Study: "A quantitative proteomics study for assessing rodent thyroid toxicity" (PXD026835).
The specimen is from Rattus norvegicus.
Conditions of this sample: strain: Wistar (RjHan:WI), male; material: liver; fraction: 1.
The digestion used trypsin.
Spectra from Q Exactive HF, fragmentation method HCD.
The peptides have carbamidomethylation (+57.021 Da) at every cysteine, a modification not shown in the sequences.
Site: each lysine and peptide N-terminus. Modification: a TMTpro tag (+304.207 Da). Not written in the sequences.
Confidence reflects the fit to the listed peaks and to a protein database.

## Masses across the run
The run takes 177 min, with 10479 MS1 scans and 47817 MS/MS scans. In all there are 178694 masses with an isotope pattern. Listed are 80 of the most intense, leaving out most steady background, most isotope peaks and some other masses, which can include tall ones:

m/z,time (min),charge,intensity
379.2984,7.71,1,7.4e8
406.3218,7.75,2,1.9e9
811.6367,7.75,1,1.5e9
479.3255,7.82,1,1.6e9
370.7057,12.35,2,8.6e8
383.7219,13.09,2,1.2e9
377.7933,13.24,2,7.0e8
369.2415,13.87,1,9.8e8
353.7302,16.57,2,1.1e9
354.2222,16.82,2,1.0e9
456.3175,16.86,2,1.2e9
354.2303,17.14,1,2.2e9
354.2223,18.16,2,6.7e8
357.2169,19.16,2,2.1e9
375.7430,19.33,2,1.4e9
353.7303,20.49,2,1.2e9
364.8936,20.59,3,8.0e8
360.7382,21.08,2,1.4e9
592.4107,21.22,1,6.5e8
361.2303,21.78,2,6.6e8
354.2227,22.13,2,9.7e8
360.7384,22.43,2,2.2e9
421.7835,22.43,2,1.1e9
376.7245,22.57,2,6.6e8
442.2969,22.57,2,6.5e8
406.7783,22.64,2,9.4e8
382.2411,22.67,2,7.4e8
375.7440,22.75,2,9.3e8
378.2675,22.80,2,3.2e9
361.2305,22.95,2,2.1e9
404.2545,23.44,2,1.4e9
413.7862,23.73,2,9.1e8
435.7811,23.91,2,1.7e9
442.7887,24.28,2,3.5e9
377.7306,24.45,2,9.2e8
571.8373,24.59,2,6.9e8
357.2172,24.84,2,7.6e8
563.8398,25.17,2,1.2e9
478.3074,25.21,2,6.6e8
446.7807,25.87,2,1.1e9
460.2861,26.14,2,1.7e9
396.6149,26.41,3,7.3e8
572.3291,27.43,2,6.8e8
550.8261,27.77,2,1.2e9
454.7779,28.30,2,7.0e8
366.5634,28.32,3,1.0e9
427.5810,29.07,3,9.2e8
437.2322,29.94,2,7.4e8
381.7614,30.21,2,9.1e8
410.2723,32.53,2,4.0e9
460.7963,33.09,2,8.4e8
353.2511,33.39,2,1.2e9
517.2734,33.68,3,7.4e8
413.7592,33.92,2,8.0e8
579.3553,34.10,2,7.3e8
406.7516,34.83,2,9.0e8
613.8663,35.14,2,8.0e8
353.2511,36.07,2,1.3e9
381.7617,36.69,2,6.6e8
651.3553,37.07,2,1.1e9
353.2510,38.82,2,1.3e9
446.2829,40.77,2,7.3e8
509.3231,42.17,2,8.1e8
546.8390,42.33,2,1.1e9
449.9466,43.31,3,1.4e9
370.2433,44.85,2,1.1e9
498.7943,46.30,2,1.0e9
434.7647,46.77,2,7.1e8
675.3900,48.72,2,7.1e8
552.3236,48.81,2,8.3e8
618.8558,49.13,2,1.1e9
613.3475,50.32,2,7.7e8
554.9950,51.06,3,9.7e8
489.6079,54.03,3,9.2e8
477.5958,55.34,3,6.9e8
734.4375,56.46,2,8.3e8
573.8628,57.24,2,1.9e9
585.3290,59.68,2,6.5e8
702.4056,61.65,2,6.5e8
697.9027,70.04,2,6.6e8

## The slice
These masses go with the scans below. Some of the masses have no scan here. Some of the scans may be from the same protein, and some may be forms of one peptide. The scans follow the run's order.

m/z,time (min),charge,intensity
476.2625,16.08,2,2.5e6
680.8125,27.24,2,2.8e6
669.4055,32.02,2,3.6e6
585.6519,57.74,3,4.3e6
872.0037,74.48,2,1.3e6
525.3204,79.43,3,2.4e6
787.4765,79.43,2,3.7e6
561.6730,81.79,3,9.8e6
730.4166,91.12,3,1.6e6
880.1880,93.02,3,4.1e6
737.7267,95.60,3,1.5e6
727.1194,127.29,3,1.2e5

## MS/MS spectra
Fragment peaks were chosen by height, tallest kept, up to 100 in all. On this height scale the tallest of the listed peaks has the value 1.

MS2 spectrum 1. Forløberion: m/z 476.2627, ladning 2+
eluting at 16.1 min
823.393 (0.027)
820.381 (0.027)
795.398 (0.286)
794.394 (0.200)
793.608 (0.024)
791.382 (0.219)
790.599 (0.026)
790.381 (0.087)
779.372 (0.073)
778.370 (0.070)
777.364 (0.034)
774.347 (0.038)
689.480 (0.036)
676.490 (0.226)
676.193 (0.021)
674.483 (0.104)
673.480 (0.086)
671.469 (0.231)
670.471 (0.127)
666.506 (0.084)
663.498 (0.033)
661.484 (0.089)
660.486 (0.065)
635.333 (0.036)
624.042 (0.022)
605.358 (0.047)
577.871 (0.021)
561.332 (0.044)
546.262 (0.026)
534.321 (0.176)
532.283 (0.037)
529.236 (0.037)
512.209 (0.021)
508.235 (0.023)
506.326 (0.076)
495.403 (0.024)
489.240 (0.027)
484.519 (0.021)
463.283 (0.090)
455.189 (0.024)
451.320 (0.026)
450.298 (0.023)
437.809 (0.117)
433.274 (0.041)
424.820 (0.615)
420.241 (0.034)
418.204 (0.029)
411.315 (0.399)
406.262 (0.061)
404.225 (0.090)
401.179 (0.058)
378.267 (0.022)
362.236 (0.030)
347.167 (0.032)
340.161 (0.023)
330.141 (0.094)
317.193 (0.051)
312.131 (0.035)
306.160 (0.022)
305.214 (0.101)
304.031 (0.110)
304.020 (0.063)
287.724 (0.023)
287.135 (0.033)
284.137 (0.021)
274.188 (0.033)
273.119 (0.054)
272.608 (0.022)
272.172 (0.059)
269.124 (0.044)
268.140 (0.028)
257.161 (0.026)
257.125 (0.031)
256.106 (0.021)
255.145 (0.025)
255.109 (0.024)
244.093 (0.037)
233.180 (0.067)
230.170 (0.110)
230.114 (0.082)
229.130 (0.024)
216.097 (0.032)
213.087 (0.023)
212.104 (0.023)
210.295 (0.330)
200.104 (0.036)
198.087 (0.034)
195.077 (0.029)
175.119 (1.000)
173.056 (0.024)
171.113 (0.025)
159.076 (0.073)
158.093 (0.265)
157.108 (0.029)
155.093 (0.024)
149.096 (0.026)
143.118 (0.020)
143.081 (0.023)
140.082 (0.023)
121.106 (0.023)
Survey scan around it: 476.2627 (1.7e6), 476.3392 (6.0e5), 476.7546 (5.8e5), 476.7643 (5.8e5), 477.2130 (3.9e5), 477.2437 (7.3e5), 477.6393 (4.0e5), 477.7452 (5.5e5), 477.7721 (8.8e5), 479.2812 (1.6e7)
Explained peaks:
- 157.108: y1-H2O
- 158.093: y1-NH3
- 175.119: y1
- 200.104: internal GAA
- 244.093: internal AGD
- 257.125: internal GAAG
- 273.119: y2-NH3
- 305.214: tag ion
- 330.141: y3-NH3
- 347.167: y3
- 378.267: a1
- 401.179: y4-NH3
- 406.262: b1
- 418.204: y4
- 463.283: b2
- 489.240: y5
- 506.326: a3
- 529.236: y6-NH3
- 534.321: b3
- 546.262: y6
- 605.358: b4
Sequences that fit: {"TGAAGDR": 0.95}
Source protein: Kinesin family member 13B (Kif13b, A0ABK0LK29)

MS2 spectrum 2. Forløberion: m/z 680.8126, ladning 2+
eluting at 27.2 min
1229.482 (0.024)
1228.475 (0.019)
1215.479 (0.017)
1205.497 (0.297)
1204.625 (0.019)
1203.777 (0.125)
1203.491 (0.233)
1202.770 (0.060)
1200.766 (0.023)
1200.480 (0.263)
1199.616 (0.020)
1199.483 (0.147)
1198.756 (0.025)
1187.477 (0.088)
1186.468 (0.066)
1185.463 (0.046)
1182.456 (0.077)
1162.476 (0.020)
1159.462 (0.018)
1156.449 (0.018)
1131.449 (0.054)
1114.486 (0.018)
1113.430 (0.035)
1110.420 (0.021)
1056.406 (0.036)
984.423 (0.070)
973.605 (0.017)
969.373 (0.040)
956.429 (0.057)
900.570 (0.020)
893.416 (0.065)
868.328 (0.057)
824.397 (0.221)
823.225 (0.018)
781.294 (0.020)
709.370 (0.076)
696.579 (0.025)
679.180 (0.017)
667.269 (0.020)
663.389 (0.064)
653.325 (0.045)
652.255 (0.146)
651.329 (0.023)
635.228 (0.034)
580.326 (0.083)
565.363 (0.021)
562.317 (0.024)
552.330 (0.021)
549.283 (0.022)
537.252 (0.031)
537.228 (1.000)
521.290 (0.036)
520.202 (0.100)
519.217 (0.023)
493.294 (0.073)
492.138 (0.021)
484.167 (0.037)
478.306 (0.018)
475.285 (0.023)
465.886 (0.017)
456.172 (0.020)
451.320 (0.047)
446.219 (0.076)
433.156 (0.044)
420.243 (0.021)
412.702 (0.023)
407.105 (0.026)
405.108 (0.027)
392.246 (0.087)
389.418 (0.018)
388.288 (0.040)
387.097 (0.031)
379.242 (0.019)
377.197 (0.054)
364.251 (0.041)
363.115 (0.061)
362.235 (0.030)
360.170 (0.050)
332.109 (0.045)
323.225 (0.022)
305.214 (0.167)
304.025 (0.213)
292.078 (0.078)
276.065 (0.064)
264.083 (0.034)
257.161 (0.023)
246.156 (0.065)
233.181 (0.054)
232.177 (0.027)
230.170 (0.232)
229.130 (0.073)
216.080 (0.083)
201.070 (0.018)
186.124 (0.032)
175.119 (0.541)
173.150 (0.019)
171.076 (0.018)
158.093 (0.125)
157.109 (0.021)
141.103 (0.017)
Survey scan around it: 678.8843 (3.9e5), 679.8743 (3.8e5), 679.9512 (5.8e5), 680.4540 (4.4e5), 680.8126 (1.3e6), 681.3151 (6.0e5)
Explained peaks:
- 157.109: y1-H2O
- 158.093: y1-NH3
- 175.119: y1
- 229.130: y2-NH3
- 246.156: y2
- 264.083: internal CM-CO
- 276.065: internal DC
- 292.078: internal CM
- 305.214: tag ion
- 332.109: internal SED
- 360.170: y3-NH3
- 363.115: internal CMA
- 364.251: a1
- 377.197: y3
- 387.097: internal EDC-H2O
- 392.246: b1
- 405.108: internal EDC
- 407.105: internal DCM
- 433.156: internal TSED
- 475.285: b2-H2O
- 492.138: internal SEDC
- 493.294: b2
- 519.217: y4-H2O
- 520.202: y4-NH3
- 537.228: y4
- 552.330: a3
- 562.317: b3-H2O
- 580.326: b3
- 635.228: y5-NH3
- 652.255: y5
- 709.370: b4
- 781.294: y6
- 824.397: b5
- 868.328: y7
- 956.429: a6
- 969.373: y8
- 984.423: b6
Sequences that fit: {"STSEDCMAR": 0.99}
Source protein: Vitamin D-binding protein (Gc, P04276)

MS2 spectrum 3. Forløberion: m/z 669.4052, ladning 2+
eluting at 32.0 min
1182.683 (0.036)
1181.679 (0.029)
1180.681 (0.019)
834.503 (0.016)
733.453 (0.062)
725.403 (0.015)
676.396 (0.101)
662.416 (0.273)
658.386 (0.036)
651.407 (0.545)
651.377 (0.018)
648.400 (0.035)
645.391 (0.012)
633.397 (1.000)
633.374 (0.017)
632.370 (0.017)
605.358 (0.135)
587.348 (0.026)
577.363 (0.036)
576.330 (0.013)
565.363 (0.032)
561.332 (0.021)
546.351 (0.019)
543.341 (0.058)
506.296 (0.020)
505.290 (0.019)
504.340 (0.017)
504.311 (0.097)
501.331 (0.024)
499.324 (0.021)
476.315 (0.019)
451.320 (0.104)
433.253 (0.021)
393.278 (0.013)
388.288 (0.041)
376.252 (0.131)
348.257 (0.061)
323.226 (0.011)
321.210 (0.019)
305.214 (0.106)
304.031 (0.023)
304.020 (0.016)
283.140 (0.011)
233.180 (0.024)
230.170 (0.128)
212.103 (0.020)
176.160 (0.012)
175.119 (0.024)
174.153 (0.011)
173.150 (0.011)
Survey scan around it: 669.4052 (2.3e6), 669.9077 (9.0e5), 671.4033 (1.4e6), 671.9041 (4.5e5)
Explained peaks: no assignments
Sequences that fit: unidentified

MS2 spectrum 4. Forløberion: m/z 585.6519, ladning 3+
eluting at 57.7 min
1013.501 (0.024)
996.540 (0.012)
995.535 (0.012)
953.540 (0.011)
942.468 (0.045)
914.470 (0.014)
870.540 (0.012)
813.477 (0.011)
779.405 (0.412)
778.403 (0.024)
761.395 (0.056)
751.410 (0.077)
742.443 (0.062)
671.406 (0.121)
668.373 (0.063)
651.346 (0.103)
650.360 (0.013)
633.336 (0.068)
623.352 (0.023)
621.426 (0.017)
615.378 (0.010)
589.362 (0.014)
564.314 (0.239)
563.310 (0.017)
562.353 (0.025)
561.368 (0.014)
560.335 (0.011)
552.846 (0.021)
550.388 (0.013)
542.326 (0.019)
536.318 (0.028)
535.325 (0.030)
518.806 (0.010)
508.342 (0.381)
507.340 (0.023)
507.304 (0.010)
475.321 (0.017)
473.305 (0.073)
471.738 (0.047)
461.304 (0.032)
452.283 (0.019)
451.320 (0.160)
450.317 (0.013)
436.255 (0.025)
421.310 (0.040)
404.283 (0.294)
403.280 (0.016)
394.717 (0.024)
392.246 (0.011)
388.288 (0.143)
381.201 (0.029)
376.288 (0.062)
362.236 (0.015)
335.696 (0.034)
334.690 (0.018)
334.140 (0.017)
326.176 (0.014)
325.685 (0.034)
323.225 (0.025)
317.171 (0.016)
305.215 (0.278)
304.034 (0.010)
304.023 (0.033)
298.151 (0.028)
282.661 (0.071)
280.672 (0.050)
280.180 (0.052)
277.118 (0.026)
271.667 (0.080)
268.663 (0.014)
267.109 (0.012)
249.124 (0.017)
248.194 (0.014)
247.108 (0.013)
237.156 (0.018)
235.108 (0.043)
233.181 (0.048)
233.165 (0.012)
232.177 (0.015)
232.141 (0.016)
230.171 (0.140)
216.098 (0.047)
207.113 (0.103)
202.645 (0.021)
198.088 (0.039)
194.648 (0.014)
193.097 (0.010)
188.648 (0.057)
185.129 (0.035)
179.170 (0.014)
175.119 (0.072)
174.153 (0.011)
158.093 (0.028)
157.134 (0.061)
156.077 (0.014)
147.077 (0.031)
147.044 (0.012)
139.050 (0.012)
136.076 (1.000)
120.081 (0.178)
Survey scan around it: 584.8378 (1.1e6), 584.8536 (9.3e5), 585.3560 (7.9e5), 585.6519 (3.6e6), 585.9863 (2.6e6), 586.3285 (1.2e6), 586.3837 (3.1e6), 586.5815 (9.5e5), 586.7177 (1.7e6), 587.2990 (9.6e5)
Explained peaks:
- 136.076: Imm-Y
- 198.088: internal SQ-H2O
- 207.113: internal YA-CO
- 216.098: internal SQ
- 235.108: internal YA
- 305.215: tag ion
- 376.288: a1
- 404.283: b1
- 451.320: y1
- 508.342: y2
- 536.318: a2
- 564.314: b2
- 623.352: a3
- 633.336: b3-H2O
- 651.346: b3
- 671.406: y3
- 742.443: y4
- 751.410: a4
- 761.395: b4-H2O
- 779.405: b4
- 813.477: y5
- 914.470: a5
- 942.468: b5
- 1013.501: b6
Sequences that fit: {"VCSQYAAYGK": 0.99}
Source protein: Vitamin D-binding protein (Gc, P04276)

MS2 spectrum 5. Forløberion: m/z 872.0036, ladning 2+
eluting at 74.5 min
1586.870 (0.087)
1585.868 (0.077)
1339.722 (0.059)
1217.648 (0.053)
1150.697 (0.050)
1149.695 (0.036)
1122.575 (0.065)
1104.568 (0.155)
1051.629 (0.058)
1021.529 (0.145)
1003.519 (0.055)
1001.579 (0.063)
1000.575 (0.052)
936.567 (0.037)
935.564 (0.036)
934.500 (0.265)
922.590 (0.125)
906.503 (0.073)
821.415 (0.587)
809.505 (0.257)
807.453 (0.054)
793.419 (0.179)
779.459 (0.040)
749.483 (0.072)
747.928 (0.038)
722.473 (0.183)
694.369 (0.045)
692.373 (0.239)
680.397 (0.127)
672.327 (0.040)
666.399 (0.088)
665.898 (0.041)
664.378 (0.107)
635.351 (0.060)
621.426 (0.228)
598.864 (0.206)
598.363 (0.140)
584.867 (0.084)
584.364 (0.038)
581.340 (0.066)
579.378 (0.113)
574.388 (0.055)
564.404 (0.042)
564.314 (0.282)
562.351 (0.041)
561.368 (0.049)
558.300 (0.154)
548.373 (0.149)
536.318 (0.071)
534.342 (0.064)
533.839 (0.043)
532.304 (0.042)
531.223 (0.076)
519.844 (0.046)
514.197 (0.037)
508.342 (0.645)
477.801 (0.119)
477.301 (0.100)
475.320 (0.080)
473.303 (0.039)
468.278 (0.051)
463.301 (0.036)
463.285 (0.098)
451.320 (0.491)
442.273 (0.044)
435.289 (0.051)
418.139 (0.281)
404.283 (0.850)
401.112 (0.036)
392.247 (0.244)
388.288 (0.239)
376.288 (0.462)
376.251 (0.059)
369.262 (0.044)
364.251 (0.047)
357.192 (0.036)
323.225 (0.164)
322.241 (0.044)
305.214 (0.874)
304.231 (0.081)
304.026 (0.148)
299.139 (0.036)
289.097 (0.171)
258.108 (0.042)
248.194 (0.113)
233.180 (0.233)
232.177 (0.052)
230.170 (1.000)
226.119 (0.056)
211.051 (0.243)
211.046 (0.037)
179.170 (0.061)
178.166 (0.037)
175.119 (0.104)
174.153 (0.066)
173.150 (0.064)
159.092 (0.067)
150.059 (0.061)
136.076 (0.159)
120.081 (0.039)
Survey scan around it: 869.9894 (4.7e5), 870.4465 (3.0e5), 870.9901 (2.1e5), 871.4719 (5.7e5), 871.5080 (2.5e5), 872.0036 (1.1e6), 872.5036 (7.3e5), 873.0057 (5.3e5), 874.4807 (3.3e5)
Explained peaks:
- 305.214: tag ion
- 376.288: a1
- 404.283: b1
- 418.139: internal CQE
- 451.320: y1
- 508.342: y2
- 531.223: internal CQEL
- 536.318: a2
- 564.314: b2
- 581.340: y8-H2O²⁺
- 621.426: y3
- 664.378: a3
- 692.373: b3
- 722.473: y4
- 793.419: a4
- 809.505: y5
- 821.415: b4
- 906.503: a5
- 922.590: y6
- 934.500: b5
- 1003.519: b6-H2O
- 1021.529: b6
- 1051.629: y7
- 1104.568: b7-H2O
- 1122.575: b7
- 1217.648: b8-H2O
- 1339.722: y9
Sequences that fit: {"VCQELSTLGK": 0.99}
Source protein: Vitamin D-binding protein (Gc, P04276)

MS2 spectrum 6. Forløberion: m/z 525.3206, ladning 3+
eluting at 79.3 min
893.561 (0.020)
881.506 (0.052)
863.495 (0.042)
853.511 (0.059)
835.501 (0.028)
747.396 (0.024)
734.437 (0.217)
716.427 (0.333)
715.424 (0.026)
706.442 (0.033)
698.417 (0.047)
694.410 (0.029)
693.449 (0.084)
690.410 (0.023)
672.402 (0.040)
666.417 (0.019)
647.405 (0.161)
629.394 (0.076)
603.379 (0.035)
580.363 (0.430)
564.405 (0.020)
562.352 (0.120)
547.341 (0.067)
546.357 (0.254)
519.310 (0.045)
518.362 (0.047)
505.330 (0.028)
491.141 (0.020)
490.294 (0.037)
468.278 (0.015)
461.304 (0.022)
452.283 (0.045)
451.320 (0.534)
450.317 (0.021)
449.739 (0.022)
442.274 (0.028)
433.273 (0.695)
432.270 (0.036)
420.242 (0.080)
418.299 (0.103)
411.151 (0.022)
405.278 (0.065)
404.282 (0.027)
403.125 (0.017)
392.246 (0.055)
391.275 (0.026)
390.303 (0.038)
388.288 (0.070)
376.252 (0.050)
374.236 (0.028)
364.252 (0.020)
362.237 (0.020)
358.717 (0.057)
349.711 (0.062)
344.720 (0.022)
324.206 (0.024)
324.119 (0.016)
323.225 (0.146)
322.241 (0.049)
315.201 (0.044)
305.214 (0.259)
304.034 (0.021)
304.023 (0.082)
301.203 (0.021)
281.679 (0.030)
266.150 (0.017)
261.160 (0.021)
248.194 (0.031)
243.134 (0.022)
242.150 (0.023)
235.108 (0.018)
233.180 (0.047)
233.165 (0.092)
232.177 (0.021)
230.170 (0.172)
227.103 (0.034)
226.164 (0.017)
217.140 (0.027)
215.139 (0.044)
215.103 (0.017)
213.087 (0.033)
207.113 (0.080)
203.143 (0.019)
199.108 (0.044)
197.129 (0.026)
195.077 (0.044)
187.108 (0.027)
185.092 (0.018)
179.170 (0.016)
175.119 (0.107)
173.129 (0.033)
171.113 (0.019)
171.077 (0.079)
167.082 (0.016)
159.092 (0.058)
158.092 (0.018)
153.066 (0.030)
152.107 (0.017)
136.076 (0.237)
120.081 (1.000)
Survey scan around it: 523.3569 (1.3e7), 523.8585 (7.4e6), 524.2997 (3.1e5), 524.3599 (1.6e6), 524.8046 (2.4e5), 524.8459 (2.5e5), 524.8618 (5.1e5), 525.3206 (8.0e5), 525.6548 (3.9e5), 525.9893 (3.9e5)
Explained peaks:
- 120.081: Imm-F
- 197.129: internal LT-H2O
- 207.113: internal SF-CO
- 215.139: internal LT
- 226.164: y1²⁺
- 233.165: internal FI-CO
- 235.108: internal SF
- 243.134: internal IE
- 261.160: internal FI
- 281.679: y2-H2O²⁺
- 305.214: tag ion
- 405.278: a1
- 433.273: b1
- 451.320: y1
- 518.362: a2
- 546.357: b2
- 562.352: y2-H2O
- 580.363: y2
- 629.394: b3-H2O
- 647.405: b3
- 693.449: y3
- 706.442: a4
- 716.427: b4-H2O
- 734.437: b4
- 853.511: a5
- 863.495: b5-H2O
- 881.506: b5
Sequences that fit: {"QLTSFIEK": 0.99}
Source protein: Vitamin D-binding protein (Gc, P04276)

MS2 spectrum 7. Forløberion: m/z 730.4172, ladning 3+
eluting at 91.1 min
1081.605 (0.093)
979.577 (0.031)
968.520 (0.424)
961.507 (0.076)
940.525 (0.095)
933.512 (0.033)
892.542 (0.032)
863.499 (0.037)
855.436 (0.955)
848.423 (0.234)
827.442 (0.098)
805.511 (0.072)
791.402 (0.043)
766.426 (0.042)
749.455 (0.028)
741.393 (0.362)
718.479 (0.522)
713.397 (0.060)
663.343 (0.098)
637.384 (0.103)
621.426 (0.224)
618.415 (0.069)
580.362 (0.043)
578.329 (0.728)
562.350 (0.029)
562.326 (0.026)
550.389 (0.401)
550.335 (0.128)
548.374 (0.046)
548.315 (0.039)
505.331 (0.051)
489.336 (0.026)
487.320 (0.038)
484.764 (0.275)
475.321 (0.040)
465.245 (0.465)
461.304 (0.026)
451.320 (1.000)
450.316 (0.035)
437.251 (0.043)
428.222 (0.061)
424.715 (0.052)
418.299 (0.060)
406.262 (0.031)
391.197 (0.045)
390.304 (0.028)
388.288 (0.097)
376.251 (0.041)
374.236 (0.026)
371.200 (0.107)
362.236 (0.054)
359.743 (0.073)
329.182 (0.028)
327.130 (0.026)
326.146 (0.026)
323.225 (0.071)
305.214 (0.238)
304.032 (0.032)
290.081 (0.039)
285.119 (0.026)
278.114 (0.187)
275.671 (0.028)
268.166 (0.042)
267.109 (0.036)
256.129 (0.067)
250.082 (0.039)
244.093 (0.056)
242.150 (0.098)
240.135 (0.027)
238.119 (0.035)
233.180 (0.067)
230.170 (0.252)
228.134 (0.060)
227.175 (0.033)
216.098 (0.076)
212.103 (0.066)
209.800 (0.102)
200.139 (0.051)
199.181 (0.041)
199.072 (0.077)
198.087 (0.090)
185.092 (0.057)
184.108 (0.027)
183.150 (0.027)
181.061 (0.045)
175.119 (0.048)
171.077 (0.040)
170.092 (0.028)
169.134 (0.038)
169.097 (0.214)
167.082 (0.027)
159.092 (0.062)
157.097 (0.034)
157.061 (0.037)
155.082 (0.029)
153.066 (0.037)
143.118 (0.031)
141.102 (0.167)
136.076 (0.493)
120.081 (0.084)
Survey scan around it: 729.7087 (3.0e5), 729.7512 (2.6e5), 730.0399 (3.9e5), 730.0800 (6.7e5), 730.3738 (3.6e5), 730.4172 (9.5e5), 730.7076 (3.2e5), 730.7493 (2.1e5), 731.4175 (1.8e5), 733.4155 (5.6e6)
Explained peaks: no assignments
Sequences that fit: no reliable match
A peptide near this m/z would explain some peaks: GWDQGLLGMCEGEK [z=3] - y1 451.320, b2 548.315, y2 580.362, y3 637.384, b3 663.343, y4 766.426, b4 791.402, b5 848.423, b6 961.507

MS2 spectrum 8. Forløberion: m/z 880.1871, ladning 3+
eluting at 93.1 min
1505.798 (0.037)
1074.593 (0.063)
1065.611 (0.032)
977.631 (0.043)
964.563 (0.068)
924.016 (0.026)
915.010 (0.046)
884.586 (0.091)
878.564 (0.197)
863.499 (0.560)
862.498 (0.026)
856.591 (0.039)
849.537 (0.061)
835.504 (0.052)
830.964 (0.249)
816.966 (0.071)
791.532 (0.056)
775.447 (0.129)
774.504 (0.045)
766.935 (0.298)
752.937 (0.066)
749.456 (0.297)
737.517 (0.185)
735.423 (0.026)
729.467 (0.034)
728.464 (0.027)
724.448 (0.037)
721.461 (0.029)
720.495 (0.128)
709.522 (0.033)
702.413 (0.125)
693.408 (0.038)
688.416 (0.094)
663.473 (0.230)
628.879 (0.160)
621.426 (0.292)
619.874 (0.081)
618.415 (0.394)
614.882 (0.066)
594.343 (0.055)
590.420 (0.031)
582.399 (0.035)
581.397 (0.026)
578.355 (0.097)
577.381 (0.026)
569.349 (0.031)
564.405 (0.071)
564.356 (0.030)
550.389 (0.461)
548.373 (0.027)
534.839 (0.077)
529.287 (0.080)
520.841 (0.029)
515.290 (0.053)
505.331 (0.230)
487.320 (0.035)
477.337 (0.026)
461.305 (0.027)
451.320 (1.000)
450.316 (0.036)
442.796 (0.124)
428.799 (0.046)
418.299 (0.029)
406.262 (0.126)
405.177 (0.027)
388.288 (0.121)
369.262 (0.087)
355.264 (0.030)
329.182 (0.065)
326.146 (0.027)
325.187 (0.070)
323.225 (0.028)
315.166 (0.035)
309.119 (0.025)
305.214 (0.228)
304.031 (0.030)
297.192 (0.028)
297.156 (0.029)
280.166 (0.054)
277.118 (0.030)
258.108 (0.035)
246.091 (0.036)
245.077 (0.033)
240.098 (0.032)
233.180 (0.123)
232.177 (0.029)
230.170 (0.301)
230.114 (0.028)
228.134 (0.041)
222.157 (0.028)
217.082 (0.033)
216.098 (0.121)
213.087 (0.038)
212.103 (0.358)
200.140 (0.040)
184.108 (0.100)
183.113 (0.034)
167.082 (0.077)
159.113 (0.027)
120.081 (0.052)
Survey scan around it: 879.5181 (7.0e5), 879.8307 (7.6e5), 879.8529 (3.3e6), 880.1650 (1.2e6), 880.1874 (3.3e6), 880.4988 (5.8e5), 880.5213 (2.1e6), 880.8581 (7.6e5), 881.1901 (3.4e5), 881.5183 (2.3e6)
Explained peaks:
- 120.081: Imm-F
- 297.156: internal QVS-H2O
- 305.214: tag ion
- 315.166: internal QVS
- 329.182: internal SQL
- 369.262: b1²⁺
- 405.177: internal FEQ
- 442.796: b2²⁺
- 451.320: y1
- 534.839: b4²⁺
- 550.389: y2
- 569.349: b5-H2O²⁺
- 578.355: b5²⁺
- 619.874: b6-H2O²⁺
- 628.879: b6²⁺
- 663.473: y3
- 693.408: b7-H2O²⁺
- 702.413: b7²⁺
- 709.522: a1
- 737.517: b1
- 766.935: b8²⁺
- 774.504: y4-NH3
- 791.532: y4
- 830.964: b9²⁺
- 856.591: a2
- 878.564: y5
- 884.586: b2
- 915.010: b11-H2O²⁺
- 924.016: b11²⁺
- 977.631: y6
Sequences that fit: {"KFPSSTFEQVSQLVK with an M+1 precursor": 0.99}
Source protein: Vitamin D-binding protein (Gc, P04276)

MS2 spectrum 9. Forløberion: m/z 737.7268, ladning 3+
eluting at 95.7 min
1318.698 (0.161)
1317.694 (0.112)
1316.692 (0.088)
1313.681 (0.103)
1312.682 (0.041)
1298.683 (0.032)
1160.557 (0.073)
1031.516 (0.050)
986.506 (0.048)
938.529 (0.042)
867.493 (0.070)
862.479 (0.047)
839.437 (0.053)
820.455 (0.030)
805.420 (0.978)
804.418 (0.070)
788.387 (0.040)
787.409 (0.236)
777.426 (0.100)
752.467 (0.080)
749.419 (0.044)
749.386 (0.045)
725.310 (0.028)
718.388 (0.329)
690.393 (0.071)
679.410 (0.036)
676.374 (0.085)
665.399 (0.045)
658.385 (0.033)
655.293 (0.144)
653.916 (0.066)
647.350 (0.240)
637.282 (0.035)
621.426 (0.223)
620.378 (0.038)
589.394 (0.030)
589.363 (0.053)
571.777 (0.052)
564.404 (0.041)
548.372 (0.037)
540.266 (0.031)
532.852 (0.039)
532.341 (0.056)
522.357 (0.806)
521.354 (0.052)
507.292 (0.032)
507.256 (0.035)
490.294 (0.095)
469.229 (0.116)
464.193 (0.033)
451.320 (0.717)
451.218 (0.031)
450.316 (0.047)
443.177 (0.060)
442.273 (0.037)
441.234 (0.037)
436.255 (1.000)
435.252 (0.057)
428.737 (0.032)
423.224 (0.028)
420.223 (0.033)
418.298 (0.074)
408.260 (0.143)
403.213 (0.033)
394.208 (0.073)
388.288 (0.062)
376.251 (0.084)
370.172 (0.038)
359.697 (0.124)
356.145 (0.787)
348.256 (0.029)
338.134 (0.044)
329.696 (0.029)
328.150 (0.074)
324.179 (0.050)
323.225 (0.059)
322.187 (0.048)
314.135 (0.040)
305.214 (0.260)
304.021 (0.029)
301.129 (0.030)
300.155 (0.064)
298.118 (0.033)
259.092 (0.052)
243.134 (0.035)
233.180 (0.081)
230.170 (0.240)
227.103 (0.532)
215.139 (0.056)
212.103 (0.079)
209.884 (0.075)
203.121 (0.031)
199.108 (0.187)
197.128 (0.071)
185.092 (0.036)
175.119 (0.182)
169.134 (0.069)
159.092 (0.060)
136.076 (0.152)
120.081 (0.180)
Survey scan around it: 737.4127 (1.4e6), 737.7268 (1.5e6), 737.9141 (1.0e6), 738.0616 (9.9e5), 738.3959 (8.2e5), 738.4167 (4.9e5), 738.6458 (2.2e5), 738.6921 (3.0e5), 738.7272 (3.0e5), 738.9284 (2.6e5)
Explained peaks:
- 185.092: internal SP
- 199.108: internal PE-CO
- 212.103: internal PN
- 215.139: internal EL-CO
- 227.103: internal PE
- 243.134: internal EL
- 259.092: internal EE
- 300.155: internal LAD
- 305.214: tag ion
- 314.135: internal SPE
- 338.134: internal PEE-H2O
- 356.145: internal PEE
- 370.172: internal PNAS
- 408.260: a1
- 436.255: b1
- 443.177: internal SPEE
- 451.320: y1
- 469.229: internal PEEL
- 522.357: y2
- 540.266: internal PEELA
- 621.426: y3
- 647.350: b3
- 655.293: internal PEELAD
- 690.393: a4
- 718.388: b4
- 752.467: y4
- 777.426: a5
- 787.409: b5-H2O
- 788.387: b5-NH3
- 805.420: b5
- 867.493: y5
- 938.529: y6
- 1031.516: b7
- 1160.557: b8
Sequences that fit: {"MPNASPEELADMVAK": 0.99}
Source protein: Vitamin D-binding protein (Gc, P04276)

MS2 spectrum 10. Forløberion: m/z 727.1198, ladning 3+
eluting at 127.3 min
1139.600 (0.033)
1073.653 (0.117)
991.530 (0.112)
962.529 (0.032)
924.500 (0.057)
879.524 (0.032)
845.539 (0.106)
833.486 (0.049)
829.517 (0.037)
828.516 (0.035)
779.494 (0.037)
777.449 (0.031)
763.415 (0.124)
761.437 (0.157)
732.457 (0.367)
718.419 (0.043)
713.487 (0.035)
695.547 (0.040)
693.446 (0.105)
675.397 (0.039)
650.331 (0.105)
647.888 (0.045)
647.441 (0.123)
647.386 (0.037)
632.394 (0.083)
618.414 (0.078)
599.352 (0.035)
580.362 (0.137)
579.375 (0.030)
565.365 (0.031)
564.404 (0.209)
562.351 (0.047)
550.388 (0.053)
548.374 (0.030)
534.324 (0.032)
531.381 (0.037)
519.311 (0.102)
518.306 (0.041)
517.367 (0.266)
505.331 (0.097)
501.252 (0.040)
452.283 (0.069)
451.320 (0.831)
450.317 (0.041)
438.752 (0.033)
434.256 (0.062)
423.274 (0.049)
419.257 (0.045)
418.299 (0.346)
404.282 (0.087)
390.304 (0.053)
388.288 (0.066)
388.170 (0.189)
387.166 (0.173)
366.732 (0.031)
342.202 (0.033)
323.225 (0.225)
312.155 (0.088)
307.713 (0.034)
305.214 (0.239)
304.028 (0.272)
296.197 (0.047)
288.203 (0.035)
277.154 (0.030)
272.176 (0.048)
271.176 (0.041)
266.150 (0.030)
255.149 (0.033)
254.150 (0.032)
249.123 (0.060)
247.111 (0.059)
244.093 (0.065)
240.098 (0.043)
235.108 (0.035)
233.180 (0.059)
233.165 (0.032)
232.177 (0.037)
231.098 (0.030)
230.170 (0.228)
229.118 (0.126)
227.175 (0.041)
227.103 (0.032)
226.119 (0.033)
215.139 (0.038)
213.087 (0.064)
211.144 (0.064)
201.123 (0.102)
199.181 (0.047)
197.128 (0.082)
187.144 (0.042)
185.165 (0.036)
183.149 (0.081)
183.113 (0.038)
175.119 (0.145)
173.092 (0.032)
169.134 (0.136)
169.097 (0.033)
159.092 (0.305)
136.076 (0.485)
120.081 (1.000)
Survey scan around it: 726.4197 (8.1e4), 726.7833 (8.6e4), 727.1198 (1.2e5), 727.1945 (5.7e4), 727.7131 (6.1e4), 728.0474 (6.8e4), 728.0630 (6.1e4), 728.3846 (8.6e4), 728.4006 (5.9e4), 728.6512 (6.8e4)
Explained peaks:
- 159.092: Imm-W
- 305.214: tag ion
- 342.202: internal LLD
- 390.304: a1
- 418.299: b1
- 451.320: y1
- 505.331: b2
- 562.351: y2-H2O
- 580.362: y2
- 618.414: b3
- 693.446: y3
- 732.457: b4
- 828.516: b5-NH3
- 829.517: b5-NH3 iso1
- 845.539: b5
- 879.524: y4
- 1073.653: b7
Sequences that fit: {"LSLNLLDLIWLEK with an M+1 precursor": 0.99}
Source protein: NADH-ubiquinone oxidoreductase chain 5 (Mt-nd5, P11661)

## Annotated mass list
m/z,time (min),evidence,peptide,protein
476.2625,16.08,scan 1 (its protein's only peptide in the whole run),TGAAGDR,Kif13b (rests on one peptide)
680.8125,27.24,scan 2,STSEDCMAR,Gc
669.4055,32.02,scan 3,unknown,-
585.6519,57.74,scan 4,VCSQYAAYGK,Gc
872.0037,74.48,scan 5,VCQELSTLGK,Gc
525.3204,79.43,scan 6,QLTSFIEK,Gc
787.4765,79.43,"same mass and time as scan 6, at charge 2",QLTSFIEK,Gc
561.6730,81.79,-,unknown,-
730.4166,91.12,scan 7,unknown,-
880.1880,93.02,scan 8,KFPSSTFEQVSQLVK with an M+1 precursor,Gc
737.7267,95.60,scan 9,MPNASPEELADMVAK,Gc
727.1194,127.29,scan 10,LSLNLLDLIWLEK with an M+1 precursor,Mt-nd5

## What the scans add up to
- Scans 2, 4, 5, 6, 8 and 9: 6 peptides of Vitamin D-binding protein (Gc, P04276). These scans cover residues 28-37, 51-65, 219-228, 268-276, 395-402 and 430-444 of its 476 residues.